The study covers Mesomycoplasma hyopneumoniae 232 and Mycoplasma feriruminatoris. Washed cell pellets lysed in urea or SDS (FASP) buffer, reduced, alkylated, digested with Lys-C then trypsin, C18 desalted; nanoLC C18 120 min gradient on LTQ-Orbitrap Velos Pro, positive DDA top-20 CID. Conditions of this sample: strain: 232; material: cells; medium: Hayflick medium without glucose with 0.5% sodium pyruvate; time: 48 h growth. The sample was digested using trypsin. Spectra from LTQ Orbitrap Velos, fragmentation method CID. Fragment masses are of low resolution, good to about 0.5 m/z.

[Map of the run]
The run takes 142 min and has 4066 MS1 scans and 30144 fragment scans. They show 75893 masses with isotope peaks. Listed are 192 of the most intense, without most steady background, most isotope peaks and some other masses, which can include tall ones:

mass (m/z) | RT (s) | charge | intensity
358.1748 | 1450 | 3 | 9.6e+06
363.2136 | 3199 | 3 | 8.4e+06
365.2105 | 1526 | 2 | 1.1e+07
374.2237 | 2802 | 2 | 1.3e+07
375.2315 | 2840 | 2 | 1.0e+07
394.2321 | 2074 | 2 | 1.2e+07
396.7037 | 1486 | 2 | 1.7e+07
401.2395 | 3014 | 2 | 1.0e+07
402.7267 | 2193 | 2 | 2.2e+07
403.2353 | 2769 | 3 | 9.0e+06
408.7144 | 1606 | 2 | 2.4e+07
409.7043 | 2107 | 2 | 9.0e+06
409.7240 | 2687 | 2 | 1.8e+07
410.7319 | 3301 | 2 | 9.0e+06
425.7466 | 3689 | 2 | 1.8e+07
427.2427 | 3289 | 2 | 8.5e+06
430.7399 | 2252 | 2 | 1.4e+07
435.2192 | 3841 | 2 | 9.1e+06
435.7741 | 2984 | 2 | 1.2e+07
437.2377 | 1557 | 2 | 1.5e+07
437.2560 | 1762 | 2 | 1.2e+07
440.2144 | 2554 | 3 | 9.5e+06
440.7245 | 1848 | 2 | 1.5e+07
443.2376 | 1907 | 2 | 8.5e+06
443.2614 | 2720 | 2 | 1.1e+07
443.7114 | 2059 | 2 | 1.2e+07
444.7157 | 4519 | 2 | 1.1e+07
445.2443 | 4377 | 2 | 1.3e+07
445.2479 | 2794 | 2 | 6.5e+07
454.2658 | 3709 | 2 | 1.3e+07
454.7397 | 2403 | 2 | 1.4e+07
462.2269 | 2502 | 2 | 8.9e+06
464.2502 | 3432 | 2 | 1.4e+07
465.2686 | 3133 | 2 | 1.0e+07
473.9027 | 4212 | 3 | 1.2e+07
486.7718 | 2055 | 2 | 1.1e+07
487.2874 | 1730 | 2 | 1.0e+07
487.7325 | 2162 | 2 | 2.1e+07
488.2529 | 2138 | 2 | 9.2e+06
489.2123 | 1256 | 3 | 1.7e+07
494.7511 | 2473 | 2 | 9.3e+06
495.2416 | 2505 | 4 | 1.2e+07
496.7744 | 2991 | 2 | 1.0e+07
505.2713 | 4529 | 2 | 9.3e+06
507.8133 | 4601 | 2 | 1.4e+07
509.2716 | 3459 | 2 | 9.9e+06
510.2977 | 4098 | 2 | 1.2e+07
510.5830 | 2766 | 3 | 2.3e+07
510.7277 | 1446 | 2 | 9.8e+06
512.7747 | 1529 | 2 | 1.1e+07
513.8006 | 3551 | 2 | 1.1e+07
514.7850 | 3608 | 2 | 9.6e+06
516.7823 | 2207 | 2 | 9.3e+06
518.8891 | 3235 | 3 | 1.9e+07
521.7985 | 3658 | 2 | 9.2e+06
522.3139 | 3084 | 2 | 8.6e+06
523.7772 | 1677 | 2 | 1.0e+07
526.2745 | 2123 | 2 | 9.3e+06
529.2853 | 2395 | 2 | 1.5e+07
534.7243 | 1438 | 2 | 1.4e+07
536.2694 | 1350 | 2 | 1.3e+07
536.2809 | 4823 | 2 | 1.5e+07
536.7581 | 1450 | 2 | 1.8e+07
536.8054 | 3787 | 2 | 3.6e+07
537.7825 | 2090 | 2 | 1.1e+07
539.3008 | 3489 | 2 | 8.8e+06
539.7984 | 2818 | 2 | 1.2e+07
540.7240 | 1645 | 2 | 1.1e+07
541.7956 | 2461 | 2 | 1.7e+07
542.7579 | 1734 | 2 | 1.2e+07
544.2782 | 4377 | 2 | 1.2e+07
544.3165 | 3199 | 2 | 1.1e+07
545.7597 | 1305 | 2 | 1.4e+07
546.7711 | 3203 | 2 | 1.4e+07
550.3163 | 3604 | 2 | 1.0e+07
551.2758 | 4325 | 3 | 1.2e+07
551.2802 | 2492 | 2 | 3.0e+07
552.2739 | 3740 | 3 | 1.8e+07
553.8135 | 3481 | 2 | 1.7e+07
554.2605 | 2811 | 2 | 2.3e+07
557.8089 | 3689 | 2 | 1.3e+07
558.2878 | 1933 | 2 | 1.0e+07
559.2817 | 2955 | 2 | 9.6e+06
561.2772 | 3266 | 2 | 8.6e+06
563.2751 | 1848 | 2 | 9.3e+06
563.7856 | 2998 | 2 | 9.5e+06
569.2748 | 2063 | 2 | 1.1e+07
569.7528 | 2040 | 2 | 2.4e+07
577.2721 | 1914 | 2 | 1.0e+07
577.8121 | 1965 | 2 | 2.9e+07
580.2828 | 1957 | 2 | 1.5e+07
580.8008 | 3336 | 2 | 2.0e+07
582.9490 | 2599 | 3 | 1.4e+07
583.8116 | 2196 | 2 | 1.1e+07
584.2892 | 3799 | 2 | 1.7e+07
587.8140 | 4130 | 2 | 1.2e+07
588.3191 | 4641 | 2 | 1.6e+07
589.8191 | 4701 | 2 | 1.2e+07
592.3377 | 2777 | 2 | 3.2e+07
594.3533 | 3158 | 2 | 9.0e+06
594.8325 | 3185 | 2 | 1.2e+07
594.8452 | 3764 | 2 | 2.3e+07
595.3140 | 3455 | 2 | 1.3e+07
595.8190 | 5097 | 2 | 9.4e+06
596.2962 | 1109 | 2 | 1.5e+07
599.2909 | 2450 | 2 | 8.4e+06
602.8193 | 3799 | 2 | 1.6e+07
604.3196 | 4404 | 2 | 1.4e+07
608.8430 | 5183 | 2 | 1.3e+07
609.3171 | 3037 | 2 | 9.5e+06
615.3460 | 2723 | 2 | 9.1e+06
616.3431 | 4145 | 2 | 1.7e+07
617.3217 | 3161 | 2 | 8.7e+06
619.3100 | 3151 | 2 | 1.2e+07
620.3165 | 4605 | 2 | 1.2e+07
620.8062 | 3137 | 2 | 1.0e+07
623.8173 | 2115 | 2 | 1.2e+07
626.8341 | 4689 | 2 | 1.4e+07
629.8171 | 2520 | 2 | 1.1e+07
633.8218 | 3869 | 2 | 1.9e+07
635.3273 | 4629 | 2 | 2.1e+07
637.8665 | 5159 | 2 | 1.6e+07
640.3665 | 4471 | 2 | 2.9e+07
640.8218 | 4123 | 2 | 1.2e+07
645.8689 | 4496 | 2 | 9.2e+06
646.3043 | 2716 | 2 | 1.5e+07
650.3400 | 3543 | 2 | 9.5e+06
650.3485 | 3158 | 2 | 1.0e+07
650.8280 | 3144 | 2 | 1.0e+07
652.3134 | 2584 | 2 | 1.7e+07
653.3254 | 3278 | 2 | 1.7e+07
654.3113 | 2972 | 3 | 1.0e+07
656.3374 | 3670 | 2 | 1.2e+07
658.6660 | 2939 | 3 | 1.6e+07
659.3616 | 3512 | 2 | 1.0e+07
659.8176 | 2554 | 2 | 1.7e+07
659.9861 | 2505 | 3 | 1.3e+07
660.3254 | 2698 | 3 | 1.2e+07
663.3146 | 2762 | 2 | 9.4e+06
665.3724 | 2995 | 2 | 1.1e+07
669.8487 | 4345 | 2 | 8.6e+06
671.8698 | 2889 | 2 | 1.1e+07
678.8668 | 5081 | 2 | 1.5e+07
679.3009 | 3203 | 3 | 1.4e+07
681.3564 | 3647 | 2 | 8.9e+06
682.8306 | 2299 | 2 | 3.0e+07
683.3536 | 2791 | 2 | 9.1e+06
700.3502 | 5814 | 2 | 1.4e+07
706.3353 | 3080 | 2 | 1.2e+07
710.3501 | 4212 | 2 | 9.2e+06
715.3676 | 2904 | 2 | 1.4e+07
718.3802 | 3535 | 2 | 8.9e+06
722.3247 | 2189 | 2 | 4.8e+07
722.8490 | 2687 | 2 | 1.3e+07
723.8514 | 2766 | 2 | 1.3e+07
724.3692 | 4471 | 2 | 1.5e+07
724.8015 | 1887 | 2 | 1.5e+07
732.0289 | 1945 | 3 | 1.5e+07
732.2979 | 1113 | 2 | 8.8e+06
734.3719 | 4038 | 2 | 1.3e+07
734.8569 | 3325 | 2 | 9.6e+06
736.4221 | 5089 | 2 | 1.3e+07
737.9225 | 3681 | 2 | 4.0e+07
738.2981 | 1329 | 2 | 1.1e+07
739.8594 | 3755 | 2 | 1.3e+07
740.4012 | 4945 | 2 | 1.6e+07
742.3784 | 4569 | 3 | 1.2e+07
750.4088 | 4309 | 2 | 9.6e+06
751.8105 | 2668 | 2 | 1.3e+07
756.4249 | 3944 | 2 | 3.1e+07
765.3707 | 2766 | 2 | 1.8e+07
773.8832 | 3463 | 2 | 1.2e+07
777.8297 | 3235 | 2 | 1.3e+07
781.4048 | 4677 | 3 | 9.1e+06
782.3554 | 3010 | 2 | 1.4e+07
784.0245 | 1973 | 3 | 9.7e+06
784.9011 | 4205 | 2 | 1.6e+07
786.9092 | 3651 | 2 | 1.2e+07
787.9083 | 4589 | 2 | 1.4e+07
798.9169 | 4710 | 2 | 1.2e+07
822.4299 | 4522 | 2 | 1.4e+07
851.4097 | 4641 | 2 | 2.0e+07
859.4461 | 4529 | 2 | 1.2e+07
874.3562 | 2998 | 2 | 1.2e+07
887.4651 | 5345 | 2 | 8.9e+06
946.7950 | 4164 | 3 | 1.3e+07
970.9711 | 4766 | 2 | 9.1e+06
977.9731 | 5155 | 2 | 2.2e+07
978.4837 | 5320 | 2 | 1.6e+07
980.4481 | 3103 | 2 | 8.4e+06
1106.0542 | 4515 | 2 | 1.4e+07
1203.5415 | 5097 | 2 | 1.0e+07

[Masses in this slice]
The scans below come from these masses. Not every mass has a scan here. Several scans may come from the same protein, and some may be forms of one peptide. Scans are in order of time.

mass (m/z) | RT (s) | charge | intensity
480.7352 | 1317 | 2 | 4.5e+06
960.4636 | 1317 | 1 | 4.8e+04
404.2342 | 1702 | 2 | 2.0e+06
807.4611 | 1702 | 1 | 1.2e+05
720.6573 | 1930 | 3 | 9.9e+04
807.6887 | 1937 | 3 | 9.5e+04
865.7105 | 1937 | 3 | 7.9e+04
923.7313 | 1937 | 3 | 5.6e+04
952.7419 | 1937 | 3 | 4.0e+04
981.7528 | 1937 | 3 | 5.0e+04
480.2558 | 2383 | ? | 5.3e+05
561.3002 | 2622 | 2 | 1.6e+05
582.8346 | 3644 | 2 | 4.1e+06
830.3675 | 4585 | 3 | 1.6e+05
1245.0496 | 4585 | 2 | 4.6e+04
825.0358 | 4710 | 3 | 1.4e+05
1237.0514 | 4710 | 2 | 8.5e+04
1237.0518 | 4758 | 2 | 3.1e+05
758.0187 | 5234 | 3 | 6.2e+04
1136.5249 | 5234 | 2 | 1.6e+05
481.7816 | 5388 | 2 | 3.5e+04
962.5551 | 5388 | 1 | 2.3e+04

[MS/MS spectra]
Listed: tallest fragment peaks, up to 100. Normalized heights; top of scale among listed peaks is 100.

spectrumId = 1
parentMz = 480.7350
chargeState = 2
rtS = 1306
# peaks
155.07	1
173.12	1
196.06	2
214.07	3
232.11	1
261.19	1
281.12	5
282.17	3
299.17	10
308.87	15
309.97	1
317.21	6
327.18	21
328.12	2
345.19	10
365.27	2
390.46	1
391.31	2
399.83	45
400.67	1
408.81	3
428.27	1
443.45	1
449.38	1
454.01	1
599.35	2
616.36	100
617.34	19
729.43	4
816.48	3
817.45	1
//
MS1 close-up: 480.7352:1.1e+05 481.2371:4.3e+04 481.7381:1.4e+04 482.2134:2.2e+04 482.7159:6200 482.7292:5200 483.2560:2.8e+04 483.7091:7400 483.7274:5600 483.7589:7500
Candidate: GSSIPEENK (secure, 99%)
From: P146 adhesin like-protein, p97 paralog (p146, Q5ZZM3, Mesomycoplasma hyopneumoniae)
Fragment matches: 616.36: y5, 399.83: y7-H2O++, 327.18: b4-H2O, 617.34: y5 isotope, 308.87: y5++, 345.19: b4, 317.21: a4, 729.43: y6, 816.48: y7, 214.07: b3-H2O, 408.81: y7++, 599.35: y5-NH3, 261.19: y2, 817.45: y7 isotope

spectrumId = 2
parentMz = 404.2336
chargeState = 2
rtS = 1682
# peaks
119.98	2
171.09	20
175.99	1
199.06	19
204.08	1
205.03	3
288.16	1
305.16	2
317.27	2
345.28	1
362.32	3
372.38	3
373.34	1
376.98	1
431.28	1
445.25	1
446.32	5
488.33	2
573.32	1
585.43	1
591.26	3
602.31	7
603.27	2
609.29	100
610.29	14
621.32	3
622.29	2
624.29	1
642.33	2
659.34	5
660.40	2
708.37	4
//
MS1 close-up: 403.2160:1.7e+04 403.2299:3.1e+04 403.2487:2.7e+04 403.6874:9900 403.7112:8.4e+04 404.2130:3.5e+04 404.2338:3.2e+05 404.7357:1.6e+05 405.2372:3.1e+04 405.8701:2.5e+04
Candidate: VVYTTPK (secure, 99%)
From: P146 adhesin like-protein, p97 paralog (p146, Q5ZZM3, Mesomycoplasma hyopneumoniae)
Fragment matches: 609.29: y5, 171.09: a2, 199.06: b2, 610.29: y5 isotope, 446.32: y4, 708.37: y6, 591.26: y5-H2O, 362.32: b3

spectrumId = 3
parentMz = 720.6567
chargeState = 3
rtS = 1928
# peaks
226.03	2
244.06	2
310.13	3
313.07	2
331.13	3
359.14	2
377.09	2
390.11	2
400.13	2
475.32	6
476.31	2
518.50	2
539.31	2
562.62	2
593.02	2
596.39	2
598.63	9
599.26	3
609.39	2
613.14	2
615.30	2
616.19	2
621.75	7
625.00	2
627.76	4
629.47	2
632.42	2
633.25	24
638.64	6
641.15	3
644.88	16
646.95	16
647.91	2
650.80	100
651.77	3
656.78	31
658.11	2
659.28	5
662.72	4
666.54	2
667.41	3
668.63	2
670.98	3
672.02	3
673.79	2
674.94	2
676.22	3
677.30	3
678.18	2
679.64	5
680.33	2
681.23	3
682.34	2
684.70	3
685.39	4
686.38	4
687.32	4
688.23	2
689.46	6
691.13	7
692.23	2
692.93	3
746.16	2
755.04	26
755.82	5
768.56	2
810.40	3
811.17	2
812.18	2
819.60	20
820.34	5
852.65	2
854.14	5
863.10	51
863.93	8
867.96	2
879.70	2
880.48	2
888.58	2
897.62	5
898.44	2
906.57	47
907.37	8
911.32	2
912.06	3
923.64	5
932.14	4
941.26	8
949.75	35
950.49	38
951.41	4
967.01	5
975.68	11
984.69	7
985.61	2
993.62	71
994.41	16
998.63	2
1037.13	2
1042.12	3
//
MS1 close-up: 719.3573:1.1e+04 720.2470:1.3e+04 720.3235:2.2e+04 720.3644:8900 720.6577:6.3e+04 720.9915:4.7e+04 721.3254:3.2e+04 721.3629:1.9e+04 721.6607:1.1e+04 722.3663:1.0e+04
Candidate: SSSSSSETDTNKPENAVEYK (secure, 99%)
From: P146 adhesin like-protein, p97 paralog (p146, Q5ZZM3, Mesomycoplasma hyopneumoniae)
Fragment matches: 993.62: y18++, 863.10: y15++, 906.57: y16++, 949.75: y17++ or y8, 755.04: y13++, 819.60: y14++, 646.95: y11++, 310.13: y2, 331.13: b4-H2O, 1037.13: y19++

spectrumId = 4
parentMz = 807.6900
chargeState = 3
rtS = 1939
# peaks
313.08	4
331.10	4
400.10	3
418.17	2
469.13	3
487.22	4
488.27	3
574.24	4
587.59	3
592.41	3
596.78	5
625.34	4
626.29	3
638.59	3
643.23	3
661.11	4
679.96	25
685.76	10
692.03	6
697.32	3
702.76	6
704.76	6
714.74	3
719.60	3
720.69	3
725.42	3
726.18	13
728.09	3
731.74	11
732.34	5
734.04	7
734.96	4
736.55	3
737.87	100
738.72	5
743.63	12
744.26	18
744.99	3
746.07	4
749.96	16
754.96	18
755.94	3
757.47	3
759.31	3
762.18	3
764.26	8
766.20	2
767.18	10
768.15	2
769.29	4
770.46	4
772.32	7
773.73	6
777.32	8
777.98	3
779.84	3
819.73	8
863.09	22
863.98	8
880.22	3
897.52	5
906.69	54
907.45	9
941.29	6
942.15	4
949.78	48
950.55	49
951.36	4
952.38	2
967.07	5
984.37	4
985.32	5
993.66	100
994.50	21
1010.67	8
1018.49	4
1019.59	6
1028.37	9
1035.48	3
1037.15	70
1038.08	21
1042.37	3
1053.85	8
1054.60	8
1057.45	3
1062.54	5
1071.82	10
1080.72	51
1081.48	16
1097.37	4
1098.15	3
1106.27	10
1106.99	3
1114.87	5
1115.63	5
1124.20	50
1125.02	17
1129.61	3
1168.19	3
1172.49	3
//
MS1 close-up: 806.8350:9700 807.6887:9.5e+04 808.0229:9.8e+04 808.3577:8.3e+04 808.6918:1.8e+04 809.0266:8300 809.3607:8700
Compared with scan 3, this peptide measures about 261.10 Da heavier. The peaks in common include scan 3's y13++, y14++, y15++, y16++, y18++ and y19++.
Candidate: SSSSSSSSSETDTNKPENAVEYK (secure, 99%)
From: P146 adhesin like-protein, p97 paralog (p146, Q5ZZM3, Mesomycoplasma hyopneumoniae)
Fragment matches: 993.66: y18++, 1037.15: y19++, 906.69: y16++, 1080.72: y20++, 1124.20: y21++, 949.78: y17++ or y8, 863.09: y15++, 754.96: y13++, 749.96: y21+++, 819.73: y14++, 697.32: b8

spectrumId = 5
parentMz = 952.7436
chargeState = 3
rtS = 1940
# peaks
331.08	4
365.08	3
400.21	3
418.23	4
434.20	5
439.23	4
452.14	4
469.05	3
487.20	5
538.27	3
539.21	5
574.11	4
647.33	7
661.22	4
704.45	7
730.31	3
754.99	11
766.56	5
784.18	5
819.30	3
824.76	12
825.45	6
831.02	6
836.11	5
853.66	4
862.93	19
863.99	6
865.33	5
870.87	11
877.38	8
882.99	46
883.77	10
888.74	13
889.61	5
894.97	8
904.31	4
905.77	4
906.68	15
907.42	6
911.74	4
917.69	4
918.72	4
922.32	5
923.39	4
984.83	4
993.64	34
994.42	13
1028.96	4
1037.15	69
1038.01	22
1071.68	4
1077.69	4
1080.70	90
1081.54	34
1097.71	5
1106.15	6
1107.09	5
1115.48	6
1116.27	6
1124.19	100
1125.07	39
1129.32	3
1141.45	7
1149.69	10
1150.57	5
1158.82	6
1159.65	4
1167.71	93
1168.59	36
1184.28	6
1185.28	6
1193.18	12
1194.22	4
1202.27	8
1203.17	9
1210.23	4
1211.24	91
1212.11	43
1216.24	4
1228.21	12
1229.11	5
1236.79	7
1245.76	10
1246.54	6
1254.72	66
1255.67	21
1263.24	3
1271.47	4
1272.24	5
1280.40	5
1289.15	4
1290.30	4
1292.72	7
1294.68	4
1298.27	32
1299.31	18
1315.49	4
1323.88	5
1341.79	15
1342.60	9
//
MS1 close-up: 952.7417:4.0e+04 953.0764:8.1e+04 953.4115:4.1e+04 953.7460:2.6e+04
Compared with scan 4, the neutral mass is about 435.16 Da heavier. The two peak together, so the shorter may have broken off the longer in the ion source. Recurring here: that scan's y13++, y15++, y16++, y18++, y19++, y20++ and y21++.
Candidate: SSSSSSSSSSSSSSETDTNKPENAVEYK (secure, 99%)
From: P146 adhesin like-protein, p97 paralog (p146, Q5ZZM3, Mesomycoplasma hyopneumoniae)
Fragment matches: 1124.19: y21++, 1167.71: y22++, 1211.24: y23++, 1080.70: y20++, 1037.15: y19++, 1254.72: y24++, 993.64: y18++, 1298.27: y25++, 862.93: y15++, 906.68: y16++, 1341.79: y26++, 824.76: b18-H2O++ or b18-NH3++, 754.99: y13++, 1245.76: y24-H2O++, 1202.27: y23-H2O++, 1292.72: y11, 784.18: b9, 331.08: b4-H2O, 439.23: y3, 1077.69: y9, 538.27: y4

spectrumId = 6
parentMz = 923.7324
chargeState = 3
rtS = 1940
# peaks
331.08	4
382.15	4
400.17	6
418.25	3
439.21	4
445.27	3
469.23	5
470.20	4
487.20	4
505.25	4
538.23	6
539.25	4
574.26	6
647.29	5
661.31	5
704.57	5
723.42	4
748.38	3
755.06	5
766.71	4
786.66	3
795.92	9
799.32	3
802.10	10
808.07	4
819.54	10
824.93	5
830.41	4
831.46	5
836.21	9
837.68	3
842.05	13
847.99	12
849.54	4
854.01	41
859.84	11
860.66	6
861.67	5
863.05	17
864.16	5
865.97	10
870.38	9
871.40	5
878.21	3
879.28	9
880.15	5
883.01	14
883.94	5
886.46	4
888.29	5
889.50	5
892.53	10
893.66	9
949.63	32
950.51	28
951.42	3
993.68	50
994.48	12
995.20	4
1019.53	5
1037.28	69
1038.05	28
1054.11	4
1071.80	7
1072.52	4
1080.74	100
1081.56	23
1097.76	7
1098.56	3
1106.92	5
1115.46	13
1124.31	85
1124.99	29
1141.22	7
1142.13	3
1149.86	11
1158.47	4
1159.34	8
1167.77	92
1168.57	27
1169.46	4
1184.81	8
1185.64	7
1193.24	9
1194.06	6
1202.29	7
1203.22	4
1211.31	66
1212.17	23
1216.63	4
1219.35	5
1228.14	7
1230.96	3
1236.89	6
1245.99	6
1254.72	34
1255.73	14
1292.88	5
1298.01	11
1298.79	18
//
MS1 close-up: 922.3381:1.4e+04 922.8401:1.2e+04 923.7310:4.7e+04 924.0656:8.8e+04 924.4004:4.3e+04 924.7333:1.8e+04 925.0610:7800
Against scan 5, this peptide measures about 87.03 Da lighter. The two peak together, so the shorter may have broken off the longer in the ion source. Shared peaks include that scan's y18++, y19++, y20++, y21++, y22++, y23++, y24++ and y25++.
Candidate: SSSSSSSSSSSSSETDTNKPENAVEYK (secure, 99%)
From: P146 adhesin like-protein, p97 paralog (p146, Q5ZZM3, Mesomycoplasma hyopneumoniae)
Fragment matches: 1080.74: y20++, 1167.77: y22++, 1124.31: y21++, 1037.28: y19++, 1211.31: y23++, 993.68: y18++, 854.01: y15-H2O++, 1254.72: y24++, 949.63: y8, 863.05: y15++, 1298.01: y25++, 865.97: y25+++, 819.54: y14++, 538.23: y4, 755.06: y13++, 331.08: b4-H2O, 723.42: y6, 439.21: y3

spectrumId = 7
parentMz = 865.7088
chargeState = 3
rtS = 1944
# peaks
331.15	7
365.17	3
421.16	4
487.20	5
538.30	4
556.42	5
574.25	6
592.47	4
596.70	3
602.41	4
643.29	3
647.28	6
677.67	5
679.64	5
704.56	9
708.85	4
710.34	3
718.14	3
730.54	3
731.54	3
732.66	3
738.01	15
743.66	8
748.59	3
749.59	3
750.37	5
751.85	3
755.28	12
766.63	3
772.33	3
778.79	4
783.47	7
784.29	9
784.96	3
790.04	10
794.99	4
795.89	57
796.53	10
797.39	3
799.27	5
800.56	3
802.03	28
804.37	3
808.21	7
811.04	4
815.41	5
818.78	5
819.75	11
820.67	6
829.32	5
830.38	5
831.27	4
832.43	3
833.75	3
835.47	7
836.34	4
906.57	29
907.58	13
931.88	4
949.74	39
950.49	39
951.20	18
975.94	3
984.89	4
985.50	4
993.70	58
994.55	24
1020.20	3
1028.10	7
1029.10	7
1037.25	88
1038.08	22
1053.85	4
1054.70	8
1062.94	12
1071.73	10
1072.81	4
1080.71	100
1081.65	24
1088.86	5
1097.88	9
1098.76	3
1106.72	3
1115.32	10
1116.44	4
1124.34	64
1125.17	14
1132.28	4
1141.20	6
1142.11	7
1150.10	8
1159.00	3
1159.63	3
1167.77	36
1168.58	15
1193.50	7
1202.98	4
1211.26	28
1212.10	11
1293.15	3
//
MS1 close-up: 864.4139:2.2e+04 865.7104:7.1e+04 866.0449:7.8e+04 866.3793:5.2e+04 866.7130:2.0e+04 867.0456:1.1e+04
Against scan 4, the neutral mass is about 174.06 Da heavier. The two peak together, so the shorter may have broken off the longer in the ion source. The peaks in common include that scan's y13++, y14++, y16++, y18++, y19++, y20++ and y21++.
Candidate: SSSSSSSSSSSETDTNKPENAVEYK (secure, 99%)
From: P146 adhesin like-protein, p97 paralog (p146, Q5ZZM3, Mesomycoplasma hyopneumoniae)
Fragment matches: 1080.71: y20++, 1037.25: y19++, 1124.34: y21++, 993.70: y18++, 949.74: y17++ or y8, 1167.77: y22++, 906.57: y16++, 1211.26: y23++, 755.28: y13++, 819.75: y14++, 1071.73: y20-H2O++, 704.56: y12++, 784.29: b9, 331.15: b4-H2O, 538.30: y4

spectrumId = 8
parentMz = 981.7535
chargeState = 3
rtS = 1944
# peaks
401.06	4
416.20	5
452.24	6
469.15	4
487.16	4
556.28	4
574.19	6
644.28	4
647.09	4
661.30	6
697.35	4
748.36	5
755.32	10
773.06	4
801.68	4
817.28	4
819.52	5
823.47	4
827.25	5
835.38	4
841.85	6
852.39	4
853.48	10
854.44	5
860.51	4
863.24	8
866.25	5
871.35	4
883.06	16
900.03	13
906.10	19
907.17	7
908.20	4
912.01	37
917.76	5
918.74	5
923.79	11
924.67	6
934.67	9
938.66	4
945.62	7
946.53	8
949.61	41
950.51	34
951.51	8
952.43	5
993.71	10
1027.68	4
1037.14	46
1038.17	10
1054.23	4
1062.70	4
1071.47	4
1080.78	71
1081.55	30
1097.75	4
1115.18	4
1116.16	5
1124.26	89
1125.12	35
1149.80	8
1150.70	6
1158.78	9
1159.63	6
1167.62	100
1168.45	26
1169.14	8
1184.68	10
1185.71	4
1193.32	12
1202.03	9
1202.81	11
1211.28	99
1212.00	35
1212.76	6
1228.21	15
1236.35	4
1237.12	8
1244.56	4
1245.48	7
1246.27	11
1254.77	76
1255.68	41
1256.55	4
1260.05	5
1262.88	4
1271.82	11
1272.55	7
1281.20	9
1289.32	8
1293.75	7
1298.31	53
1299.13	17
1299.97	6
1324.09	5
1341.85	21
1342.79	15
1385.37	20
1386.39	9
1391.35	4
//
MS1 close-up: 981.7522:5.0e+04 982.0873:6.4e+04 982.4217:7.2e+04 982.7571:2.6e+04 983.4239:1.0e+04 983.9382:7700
Relative to scan 5, this peptide measures about 87.03 Da heavier. The two peak together, so the shorter may have broken off the longer in the ion source. Shared peaks include that scan's y19++, y20++, y21++, y22++, y23++, y24++, y25++ and y26++. Moved by the same mass: scan 5's b9 to 871.35 (b10 here).
Candidate: SSSSSSSSSSSSSSSETDTNKPENAVEYK (secure, 99%)
From: P146 adhesin like-protein, p97 paralog (p146, Q5ZZM3, Mesomycoplasma hyopneumoniae)
Fragment matches: 1167.62: y22++, 1211.28: y23++, 1124.26: y21++, 1254.77: y24++, 1080.78: y20++, 1298.31: y25++, 1037.14: y19++, 949.61: y8, 1341.85: y26++, 1385.37: y27++, 923.79: y27+++, 993.71: y18++, 1202.03: y23-H2O++, 863.24: y15++, 819.52: y14++, 852.39: y7, 871.35: b10, 697.35: b8

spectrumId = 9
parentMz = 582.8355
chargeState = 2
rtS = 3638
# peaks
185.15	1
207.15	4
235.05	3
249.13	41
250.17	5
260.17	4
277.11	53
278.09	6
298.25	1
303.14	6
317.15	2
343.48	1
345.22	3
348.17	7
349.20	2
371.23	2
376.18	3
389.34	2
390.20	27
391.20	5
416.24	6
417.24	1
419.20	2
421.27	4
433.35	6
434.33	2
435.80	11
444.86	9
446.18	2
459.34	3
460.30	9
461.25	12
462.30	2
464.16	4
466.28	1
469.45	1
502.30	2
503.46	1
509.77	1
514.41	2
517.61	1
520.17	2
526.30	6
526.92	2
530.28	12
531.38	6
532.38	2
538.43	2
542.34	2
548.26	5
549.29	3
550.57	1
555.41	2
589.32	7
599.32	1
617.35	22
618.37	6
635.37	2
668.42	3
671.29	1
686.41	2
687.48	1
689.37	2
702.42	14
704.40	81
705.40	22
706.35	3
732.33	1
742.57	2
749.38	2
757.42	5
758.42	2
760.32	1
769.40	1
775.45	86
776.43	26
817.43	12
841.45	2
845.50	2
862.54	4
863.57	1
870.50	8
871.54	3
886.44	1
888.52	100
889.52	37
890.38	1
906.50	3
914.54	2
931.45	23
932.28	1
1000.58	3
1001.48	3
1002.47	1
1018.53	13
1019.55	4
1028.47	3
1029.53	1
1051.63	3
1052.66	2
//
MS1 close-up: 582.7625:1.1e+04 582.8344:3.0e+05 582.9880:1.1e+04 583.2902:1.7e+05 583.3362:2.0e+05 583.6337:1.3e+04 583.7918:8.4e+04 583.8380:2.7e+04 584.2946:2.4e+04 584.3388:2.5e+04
Candidate: LYLASSNIGVK (secure, 99%)
From: P146 adhesin like-protein, p97 paralog (p146, Q5ZZM3, Mesomycoplasma hyopneumoniae)
Fragment matches: 888.52: y9, 775.45: y8, 704.40: y7, 277.11: b2, 249.13: a2, 889.52: y9 isotope, 390.20: b3, 776.43: y8 isotope, 617.35: y6, 705.40: y7 isotope, 1018.53: b10, 530.28: y5, 461.25: b4, 435.80: y9-H2O++, 444.86: y9++, 870.50: y9-H2O, 433.35: a4, 526.30: y10++, 303.14: y3, 531.38: y5 isotope, 416.24: y4, 618.37: y6 isotope, 548.26: b5, 757.42: y8-H2O, 391.20: b3 isotope, 1019.55: b10 isotope, 862.54: b8, 1051.63: y10, 1001.48: b10-NH3, 1000.58: b10-H2O, 462.30: b4 isotope, 1052.66: y10 isotope, 863.57: b8 isotope, 417.24: y4 isotope, 1002.47: b10-NH3 isotope

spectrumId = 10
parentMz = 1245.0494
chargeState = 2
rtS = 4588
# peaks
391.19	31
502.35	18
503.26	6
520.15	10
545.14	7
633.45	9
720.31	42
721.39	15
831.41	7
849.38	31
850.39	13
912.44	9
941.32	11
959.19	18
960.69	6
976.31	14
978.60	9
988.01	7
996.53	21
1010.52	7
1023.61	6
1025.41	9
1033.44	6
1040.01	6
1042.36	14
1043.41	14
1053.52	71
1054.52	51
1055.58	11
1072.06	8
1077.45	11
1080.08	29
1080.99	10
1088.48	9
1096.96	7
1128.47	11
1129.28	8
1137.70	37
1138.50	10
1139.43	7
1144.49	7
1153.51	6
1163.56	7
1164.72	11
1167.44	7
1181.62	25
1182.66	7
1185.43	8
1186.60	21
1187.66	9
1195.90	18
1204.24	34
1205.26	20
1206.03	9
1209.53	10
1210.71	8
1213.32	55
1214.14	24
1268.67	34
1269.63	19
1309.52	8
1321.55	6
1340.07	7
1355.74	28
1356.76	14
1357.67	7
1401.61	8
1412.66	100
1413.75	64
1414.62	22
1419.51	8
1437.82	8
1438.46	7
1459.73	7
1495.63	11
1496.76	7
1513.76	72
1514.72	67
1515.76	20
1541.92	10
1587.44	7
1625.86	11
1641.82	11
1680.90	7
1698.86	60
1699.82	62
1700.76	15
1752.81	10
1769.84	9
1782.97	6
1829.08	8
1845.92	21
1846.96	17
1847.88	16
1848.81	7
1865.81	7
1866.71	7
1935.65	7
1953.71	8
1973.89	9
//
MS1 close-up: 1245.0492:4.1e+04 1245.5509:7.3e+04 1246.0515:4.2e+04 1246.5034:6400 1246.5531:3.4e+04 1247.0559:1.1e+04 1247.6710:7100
Candidate: TNN(deam)GQQM(ox)GQTGSSQGFESLEPFK (probable, 85%)
From: P146 adhesin like-protein, p97 paralog (p146, Q5ZZM3, Mesomycoplasma hyopneumoniae)
Fragment matches: 1412.66: y13, 1513.76: y14, 1053.52: y9, 1514.72: y14 isotope, 1413.75: y13 isotope, 1699.82: y16 isotope, 1698.86: y16, 1054.52: y9 isotope, 720.31: y6, 1137.70: y21++, 1268.67: y11, 849.38: y7, 391.19: y3, 1080.08: y20++, 1355.74: y12, 1181.62: y10, 1845.92: y17, 996.53: y8, 1269.63: y11 isotope, 502.35: y4-H2O, 1846.96: y17 isotope, 721.39: y6 isotope, 1356.76: y12 isotope, 976.31: b9, 850.39: y7 isotope, 1077.45: b10, 1641.82: y15, 978.60: y8-H2O or y18-H2O++, 1769.84: b17, 1973.89: y18, 633.45: y5, 1419.51: b14-NH3, 1680.90: y16-H2O, 1163.56: y10-H2O, 1182.66: y10 isotope

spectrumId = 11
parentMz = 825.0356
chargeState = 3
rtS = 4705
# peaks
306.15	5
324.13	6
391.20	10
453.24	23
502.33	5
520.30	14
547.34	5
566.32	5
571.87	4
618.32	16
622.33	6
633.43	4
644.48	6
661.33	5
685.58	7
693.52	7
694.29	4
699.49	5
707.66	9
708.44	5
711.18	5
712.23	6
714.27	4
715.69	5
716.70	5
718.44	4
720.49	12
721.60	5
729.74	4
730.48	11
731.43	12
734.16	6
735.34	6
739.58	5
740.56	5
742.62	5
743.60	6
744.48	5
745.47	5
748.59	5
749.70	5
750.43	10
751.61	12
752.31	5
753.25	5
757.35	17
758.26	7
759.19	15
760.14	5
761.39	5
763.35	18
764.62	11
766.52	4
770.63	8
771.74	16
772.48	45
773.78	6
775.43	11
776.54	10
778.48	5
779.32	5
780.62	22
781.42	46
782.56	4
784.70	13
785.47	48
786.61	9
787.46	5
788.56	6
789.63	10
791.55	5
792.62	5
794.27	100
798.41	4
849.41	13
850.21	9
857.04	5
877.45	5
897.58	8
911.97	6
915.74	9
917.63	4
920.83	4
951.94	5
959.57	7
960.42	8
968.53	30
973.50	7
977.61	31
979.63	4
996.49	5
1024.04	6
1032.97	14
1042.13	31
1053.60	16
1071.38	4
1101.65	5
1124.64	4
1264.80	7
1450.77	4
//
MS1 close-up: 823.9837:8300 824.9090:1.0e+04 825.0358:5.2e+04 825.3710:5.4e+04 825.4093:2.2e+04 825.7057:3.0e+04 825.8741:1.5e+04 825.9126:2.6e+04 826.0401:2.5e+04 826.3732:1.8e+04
Relative to scan 10, this peptide measures about 16.00 Da lighter. The peaks in common include that scan's y3, y5, y6, y7, y8 and y9. Shifted by that mass: scan 10's b9 to 960.42.
Candidate: TNN(deam)GQQMGQTGSSQGFESLEPFK (favoured, 65%); else TN(deam)NGQQMGQTGSSQGFESLEPFK (outside chance, 15%)
From: P146 adhesin like-protein, p97 paralog (p146, Q5ZZM3, Mesomycoplasma hyopneumoniae), if the peptide is right
Fragment matches under the best match: 1042.13: b20++, 977.61: b19++, 968.53: b19-H2O++, 757.35: b7-H2O or y14++, 1053.60: y9, 1032.97: b20-H2O++, 520.30: y4, 849.41: y7, 720.49: y6, 730.48: b15-H2O++, 775.43: b7, 391.20: y3, 915.74: y17++, 960.42: b9, 502.33: y4-H2O, 877.45: b17++, 721.60: y6 isotope, 996.49: y8, 633.43: y5

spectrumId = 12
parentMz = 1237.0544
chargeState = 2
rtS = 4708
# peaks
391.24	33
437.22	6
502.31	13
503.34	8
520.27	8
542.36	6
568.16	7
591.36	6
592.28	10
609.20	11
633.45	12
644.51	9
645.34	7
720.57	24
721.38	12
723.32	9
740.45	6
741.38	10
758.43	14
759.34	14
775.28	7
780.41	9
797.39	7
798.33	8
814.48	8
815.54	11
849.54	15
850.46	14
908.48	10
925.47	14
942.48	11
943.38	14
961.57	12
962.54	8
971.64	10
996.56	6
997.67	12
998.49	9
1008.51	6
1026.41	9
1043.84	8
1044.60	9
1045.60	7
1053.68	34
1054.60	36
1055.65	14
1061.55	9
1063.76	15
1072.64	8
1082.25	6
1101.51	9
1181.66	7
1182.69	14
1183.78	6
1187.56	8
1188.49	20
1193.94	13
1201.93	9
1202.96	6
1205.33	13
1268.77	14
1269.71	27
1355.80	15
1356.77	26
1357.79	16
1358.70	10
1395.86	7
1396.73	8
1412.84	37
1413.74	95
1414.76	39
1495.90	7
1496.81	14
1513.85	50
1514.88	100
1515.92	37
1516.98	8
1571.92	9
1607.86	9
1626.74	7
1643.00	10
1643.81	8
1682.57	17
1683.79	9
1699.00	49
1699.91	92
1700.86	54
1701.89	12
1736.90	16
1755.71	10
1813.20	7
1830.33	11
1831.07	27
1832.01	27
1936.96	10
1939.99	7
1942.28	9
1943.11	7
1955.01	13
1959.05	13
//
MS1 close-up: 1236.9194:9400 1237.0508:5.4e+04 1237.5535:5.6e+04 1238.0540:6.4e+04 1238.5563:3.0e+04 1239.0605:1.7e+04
Candidate: TNN(deam)GQQMGQTGSSQGFESLEPFK (uncertain, 40%); else TNNGQQ(deam)MGQTGSSQGFESLEPFK (outside chance, 25%); else TNNGQ(deam)QMGQTGSSQGFESLEPFK (outside chance, 10%); else TN(deam)NGQQMGQTGSSQGFESLEPFK (outside chance, 10%)
From: P146 adhesin like-protein, p97 paralog (p146, Q5ZZM3, Mesomycoplasma hyopneumoniae)
Fragment matches under the best match: 1513.85: y14, 1699.00: y16, 1412.84: y13, 1053.68: y9, 391.24: y3, 720.57: y6, 1736.90: b17-NH3, 1355.80: y12, 849.54: y7, 1496.81: y14-NH3, 1268.77: y11, 758.43: b7-NH3, 502.31: y4-H2O, 633.45: y5, 721.38: y6 isotope, 942.48: b9-H2O, 815.54: b8-NH3, 1936.96: b19-NH3, 1061.55: b10, 1101.51: b11-NH3, 1607.86: b16-NH3, 644.51: b6, 1044.60: b10-NH3, 1187.56: b12-H2O, 814.48: b8-H2O, 1043.84: y19++, 520.27: y4, 1395.86: y13-NH3, 1045.60: b10-NH3 isotope, 1939.99: y18-H2O, 1181.66: y10, 1495.90: y14-H2O, 996.56: y8

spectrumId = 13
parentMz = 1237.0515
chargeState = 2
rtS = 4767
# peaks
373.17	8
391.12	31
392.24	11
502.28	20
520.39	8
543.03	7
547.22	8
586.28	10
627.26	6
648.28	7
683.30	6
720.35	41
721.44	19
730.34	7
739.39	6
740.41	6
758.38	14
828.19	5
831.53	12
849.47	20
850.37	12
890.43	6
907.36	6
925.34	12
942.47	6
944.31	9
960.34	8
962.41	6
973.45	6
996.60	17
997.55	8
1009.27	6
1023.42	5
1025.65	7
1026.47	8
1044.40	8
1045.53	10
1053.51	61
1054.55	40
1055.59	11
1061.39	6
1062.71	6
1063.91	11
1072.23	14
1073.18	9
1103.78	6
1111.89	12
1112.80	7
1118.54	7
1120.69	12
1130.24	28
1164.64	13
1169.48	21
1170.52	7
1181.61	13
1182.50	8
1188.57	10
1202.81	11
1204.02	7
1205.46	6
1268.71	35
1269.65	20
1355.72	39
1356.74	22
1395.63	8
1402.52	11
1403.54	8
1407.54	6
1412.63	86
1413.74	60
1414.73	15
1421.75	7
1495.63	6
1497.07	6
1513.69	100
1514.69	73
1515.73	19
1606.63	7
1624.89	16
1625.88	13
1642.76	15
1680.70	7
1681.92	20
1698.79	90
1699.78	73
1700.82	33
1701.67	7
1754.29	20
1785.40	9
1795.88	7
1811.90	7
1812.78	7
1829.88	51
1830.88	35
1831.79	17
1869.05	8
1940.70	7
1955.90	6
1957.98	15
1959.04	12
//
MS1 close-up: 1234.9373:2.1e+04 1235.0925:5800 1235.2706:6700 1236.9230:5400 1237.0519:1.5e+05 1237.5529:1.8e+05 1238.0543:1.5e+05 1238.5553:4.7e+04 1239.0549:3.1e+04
Compared with scan 10, this peptide measures about 16.00 Da lighter. Shared peaks include that scan's y8, y9, y10, y11, y12, y13, y14 and y16. Shifted by that mass, divided by the ion's charge: scan 10's b9 to 960.34, b10 to 1061.39, y17 to 1829.88, y18 to 1957.98, y20++ to 1072.23.
Candidate: TNN(deam)GQQMGQTGSSQGFESLEPFK (favoured, 75%); else TN(deam)NGQQMGQTGSSQGFESLEPFK (outside chance, 20%)
From: P146 adhesin like-protein, p97 paralog (p146, Q5ZZM3, Mesomycoplasma hyopneumoniae)
Fragment matches under the best match: 1513.69: y14, 1698.79: y16, 1412.63: y13, 1699.78: y16 isotope, 1514.69: y14 isotope, 1053.51: y9, 1413.74: y13 isotope, 1829.88: y17, 720.35: y6, 1054.55: y9 isotope, 1355.72: y12, 1268.71: y11, 1830.88: y17 isotope, 391.12: y3, 1356.74: y12 isotope, 502.28: y4-H2O, 849.47: y7, 1269.65: y11 isotope, 721.44: y6 isotope, 996.60: y8, 1957.98: y18, 758.38: b7-NH3, 1072.23: y20++, 1181.61: y10, 1164.64: y10-NH3, 850.37: y7 isotope, 1959.04: y18 isotope, 1120.69: y21-H2O++, 1402.52: b14-H2O, 392.24: y3 isotope, 960.34: b9, 1182.50: y10 isotope, 520.39: y4, 373.17: y3-H2O, 1395.63: y13-NH3, 1044.40: b10-NH3, 997.55: y8 isotope, 1811.90: y17-H2O, 1680.70: y16-H2O, 1118.54: b11, 1606.63: b16-H2O, 1495.63: y14-H2O, 1061.39: b10, 627.26: b6-NH3, 942.47: b9-H2O, 1205.46: b12

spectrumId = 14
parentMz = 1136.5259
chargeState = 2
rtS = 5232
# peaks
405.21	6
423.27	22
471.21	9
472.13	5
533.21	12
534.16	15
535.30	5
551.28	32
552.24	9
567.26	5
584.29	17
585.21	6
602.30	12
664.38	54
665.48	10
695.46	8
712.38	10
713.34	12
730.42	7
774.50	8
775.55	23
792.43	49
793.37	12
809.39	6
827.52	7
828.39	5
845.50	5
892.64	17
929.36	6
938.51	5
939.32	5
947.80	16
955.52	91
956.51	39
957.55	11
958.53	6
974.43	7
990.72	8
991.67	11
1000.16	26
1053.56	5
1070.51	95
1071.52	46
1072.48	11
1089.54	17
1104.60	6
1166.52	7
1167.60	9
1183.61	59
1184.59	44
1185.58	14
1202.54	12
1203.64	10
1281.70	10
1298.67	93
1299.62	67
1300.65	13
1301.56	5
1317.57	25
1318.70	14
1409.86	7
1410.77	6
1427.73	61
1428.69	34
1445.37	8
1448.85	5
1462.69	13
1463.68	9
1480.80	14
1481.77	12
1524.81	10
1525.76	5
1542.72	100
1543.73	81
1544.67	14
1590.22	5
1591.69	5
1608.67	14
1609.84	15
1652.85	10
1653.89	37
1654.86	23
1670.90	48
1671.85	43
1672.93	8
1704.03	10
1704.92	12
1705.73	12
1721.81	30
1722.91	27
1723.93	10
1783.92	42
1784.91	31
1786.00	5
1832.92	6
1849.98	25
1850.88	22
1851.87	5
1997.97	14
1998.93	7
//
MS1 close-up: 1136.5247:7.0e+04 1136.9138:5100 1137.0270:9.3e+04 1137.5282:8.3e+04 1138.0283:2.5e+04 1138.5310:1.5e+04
Candidate: SWSQLQDEDLDYQIQFEK (secure, 99%)
From: P146 adhesin like-protein, p97 paralog (p146, Q5ZZM3, Mesomycoplasma hyopneumoniae)
Fragment matches: 1542.72: y12, 1070.51: y8, 1298.67: y10, 955.52: y7, 1543.73: y12 isotope, 1299.62: y10 isotope, 1427.73: y11, 1183.61: y9, 664.38: y5, 792.43: y6, 1670.90: y13, 1071.52: y8 isotope, 1184.59: y9 isotope, 1671.85: y13 isotope, 1783.92: y14, 956.51: y7 isotope, 1428.69: y11 isotope, 551.28: y4, 1784.91: y14 isotope, 1721.81: b14, 1722.91: b14 isotope, 1000.16: y16++, 1317.57: b11, 1849.98: b15, 1850.88: b15 isotope, 423.27: y3, 584.29: b5-H2O, 1089.54: b9, 892.64: y14++, 1609.84: b13 isotope, 1608.67: b13, 1318.70: b11 isotope, 1462.69: b12-H2O, 533.21: y4-H2O, 602.30: b5, 793.37: y6 isotope, 1202.54: b10, 713.34: b6-NH3, 1652.85: y13-H2O, 1281.70: y10-NH3, 712.38: b6-H2O, 665.48: y5 isotope, 1203.64: b10 isotope, 1463.68: b12-H2O isotope, 471.21: b4-H2O, 552.24: y4 isotope, 774.50: y6-H2O, 1166.52: y9-NH3, 730.42: b6, 974.43: b8, 405.21: y3-H2O, 1832.92: b15-NH3, 1591.69: b13-NH3, 845.50: b7, 938.51: y7-NH3, 1053.56: y8-NH3

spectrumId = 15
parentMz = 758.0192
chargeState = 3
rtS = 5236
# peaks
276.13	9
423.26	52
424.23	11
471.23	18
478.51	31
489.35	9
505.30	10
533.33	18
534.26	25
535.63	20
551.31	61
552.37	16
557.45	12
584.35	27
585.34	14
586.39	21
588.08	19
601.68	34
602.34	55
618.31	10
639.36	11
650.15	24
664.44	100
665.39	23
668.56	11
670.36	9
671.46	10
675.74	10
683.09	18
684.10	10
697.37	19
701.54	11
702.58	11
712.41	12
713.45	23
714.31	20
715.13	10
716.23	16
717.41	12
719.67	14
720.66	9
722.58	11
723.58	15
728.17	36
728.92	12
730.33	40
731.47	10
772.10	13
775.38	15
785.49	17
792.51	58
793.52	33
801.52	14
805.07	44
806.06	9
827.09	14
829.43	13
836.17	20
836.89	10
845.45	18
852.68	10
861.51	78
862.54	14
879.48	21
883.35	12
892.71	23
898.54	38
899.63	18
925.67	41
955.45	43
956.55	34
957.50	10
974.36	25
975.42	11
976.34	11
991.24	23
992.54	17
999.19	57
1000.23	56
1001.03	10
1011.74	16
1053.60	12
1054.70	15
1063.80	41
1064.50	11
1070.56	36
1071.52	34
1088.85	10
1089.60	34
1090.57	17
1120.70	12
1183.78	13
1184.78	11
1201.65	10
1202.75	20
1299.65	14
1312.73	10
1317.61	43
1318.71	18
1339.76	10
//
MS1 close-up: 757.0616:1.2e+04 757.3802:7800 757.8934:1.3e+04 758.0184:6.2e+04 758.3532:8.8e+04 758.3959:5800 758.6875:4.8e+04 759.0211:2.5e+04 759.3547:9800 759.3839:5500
Same neutral mass as scan 14, in a different charge state and at about the same time. The peaks in common include that scan's b11, y3, y4, y5, y6, y7, y8 and y14++.
Candidate: SWSQLQDEDLDYQIQFEK (secure, 99%)
From: P146 adhesin like-protein, p97 paralog (p146, Q5ZZM3, Mesomycoplasma hyopneumoniae)
Fragment matches: 664.44: y5, 861.51: b14++, 551.31: y4, 792.51: y6, 999.19: b16++, 602.34: b5, 423.26: y3, 805.07: b13++, 955.45: y7, 1317.61: b11, 925.67: b15++, 1063.80: b17++, 730.33: b6, 1070.56: y8, 1089.60: b9, 601.68: b10++, 793.52: y6 isotope, 478.51: y7++, 584.35: b5-H2O, 534.26: y4-NH3, 892.71: y14++, 665.39: y5 isotope, 836.17: y13++, 1318.71: b11 isotope, 471.23: b4-H2O, 533.33: y4-H2O, 845.45: b7, 1090.57: b9 isotope, 552.37: y4 isotope, 1054.70: b17-H2O++, 772.10: y12++, 712.41: b6-H2O, 424.23: y3 isotope, 731.47: b6 isotope, 276.13: y2

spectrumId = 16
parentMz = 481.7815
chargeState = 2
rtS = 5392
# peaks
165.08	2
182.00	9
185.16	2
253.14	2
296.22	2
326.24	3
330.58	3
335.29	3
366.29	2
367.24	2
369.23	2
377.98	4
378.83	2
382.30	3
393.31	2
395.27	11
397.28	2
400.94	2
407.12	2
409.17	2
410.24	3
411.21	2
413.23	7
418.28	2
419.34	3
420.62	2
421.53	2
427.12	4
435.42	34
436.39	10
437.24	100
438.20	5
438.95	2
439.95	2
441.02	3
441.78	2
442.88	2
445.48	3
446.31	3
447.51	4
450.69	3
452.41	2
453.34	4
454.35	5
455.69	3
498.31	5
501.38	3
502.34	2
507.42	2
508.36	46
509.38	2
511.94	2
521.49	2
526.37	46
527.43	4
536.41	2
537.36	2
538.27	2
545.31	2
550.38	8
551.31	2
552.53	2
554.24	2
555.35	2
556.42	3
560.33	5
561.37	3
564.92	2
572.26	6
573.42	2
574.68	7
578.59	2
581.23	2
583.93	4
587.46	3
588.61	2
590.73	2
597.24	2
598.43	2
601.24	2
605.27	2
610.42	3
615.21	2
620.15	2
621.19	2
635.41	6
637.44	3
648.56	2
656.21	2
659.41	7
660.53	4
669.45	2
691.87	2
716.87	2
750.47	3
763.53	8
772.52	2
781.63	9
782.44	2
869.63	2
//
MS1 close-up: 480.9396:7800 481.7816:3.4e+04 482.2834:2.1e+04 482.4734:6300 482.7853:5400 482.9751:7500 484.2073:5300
Candidate: LVLSIPSAY (secure, 99%)
From: P146 adhesin like-protein, p97 paralog (p146, Q5ZZM3, Mesomycoplasma hyopneumoniae)
Fragment matches: 437.24: y4, 526.37: b5, 508.36: b5-H2O, 395.27: b4-H2O, 182.00: y1, 781.63: b8, 763.53: b8-H2O, 550.38: y5, 413.23: b4, 438.20: y4 isotope, 527.43: b5 isotope, 750.47: y7, 326.24: b3, 637.44: y6, 782.44: b8 isotope, 551.31: y5 isotope, 509.38: b5-H2O isotope

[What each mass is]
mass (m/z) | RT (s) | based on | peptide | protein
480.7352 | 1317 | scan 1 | GSSIPEENK | p146
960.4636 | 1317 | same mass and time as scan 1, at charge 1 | GSSIPEENK | p146
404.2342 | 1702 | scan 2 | VVYTTPK | p146
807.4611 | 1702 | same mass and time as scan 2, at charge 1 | VVYTTPK | p146
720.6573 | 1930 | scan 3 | SSSSSSETDTNKPENAVEYK | p146
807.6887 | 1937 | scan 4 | SSSSSSSSSETDTNKPENAVEYK | p146
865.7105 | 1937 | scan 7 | SSSSSSSSSSSETDTNKPENAVEYK | p146
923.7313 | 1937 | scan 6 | SSSSSSSSSSSSSETDTNKPENAVEYK | p146
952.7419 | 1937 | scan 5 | SSSSSSSSSSSSSSETDTNKPENAVEYK | p146
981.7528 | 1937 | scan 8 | SSSSSSSSSSSSSSSETDTNKPENAVEYK | p146
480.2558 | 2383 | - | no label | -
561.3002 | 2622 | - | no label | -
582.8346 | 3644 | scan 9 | LYLASSNIGVK | p146
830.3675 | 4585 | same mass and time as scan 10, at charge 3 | TNN(deam)GQQM(ox)GQTGSSQGFESLEPFK | p146
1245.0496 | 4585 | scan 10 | TNN(deam)GQQM(ox)GQTGSSQGFESLEPFK | p146
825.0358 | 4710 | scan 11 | TNN(deam)GQQMGQTGSSQGFESLEPFK (uncertain) | p146, if the peptide is right
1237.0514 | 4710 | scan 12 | TNN(deam)GQQMGQTGSSQGFESLEPFK (site uncertain) | p146
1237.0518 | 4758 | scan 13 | TNN(deam)GQQMGQTGSSQGFESLEPFK (site uncertain) | p146
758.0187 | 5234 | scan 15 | SWSQLQDEDLDYQIQFEK | p146
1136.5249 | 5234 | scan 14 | SWSQLQDEDLDYQIQFEK | p146
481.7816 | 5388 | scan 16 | LVLSIPSAY | p146
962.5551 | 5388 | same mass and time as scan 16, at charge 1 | LVLSIPSAY | p146

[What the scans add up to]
- Scans 1, 2, 3, 4, 5, 6, 7, 8, 9, 10, 12, 13, 14, 15 and 16: 12 peptides of P146 adhesin like-protein, p97 paralog (p146, Q5ZZM3, Mesomycoplasma hyopneumoniae). These scans cover residues 1002-1010, 1041-1058, 1071-1099, 1114-1120, 1125-1135, 1146-1154 and 1169-1191 of its 1317 residues. Scan 11 may belong here too.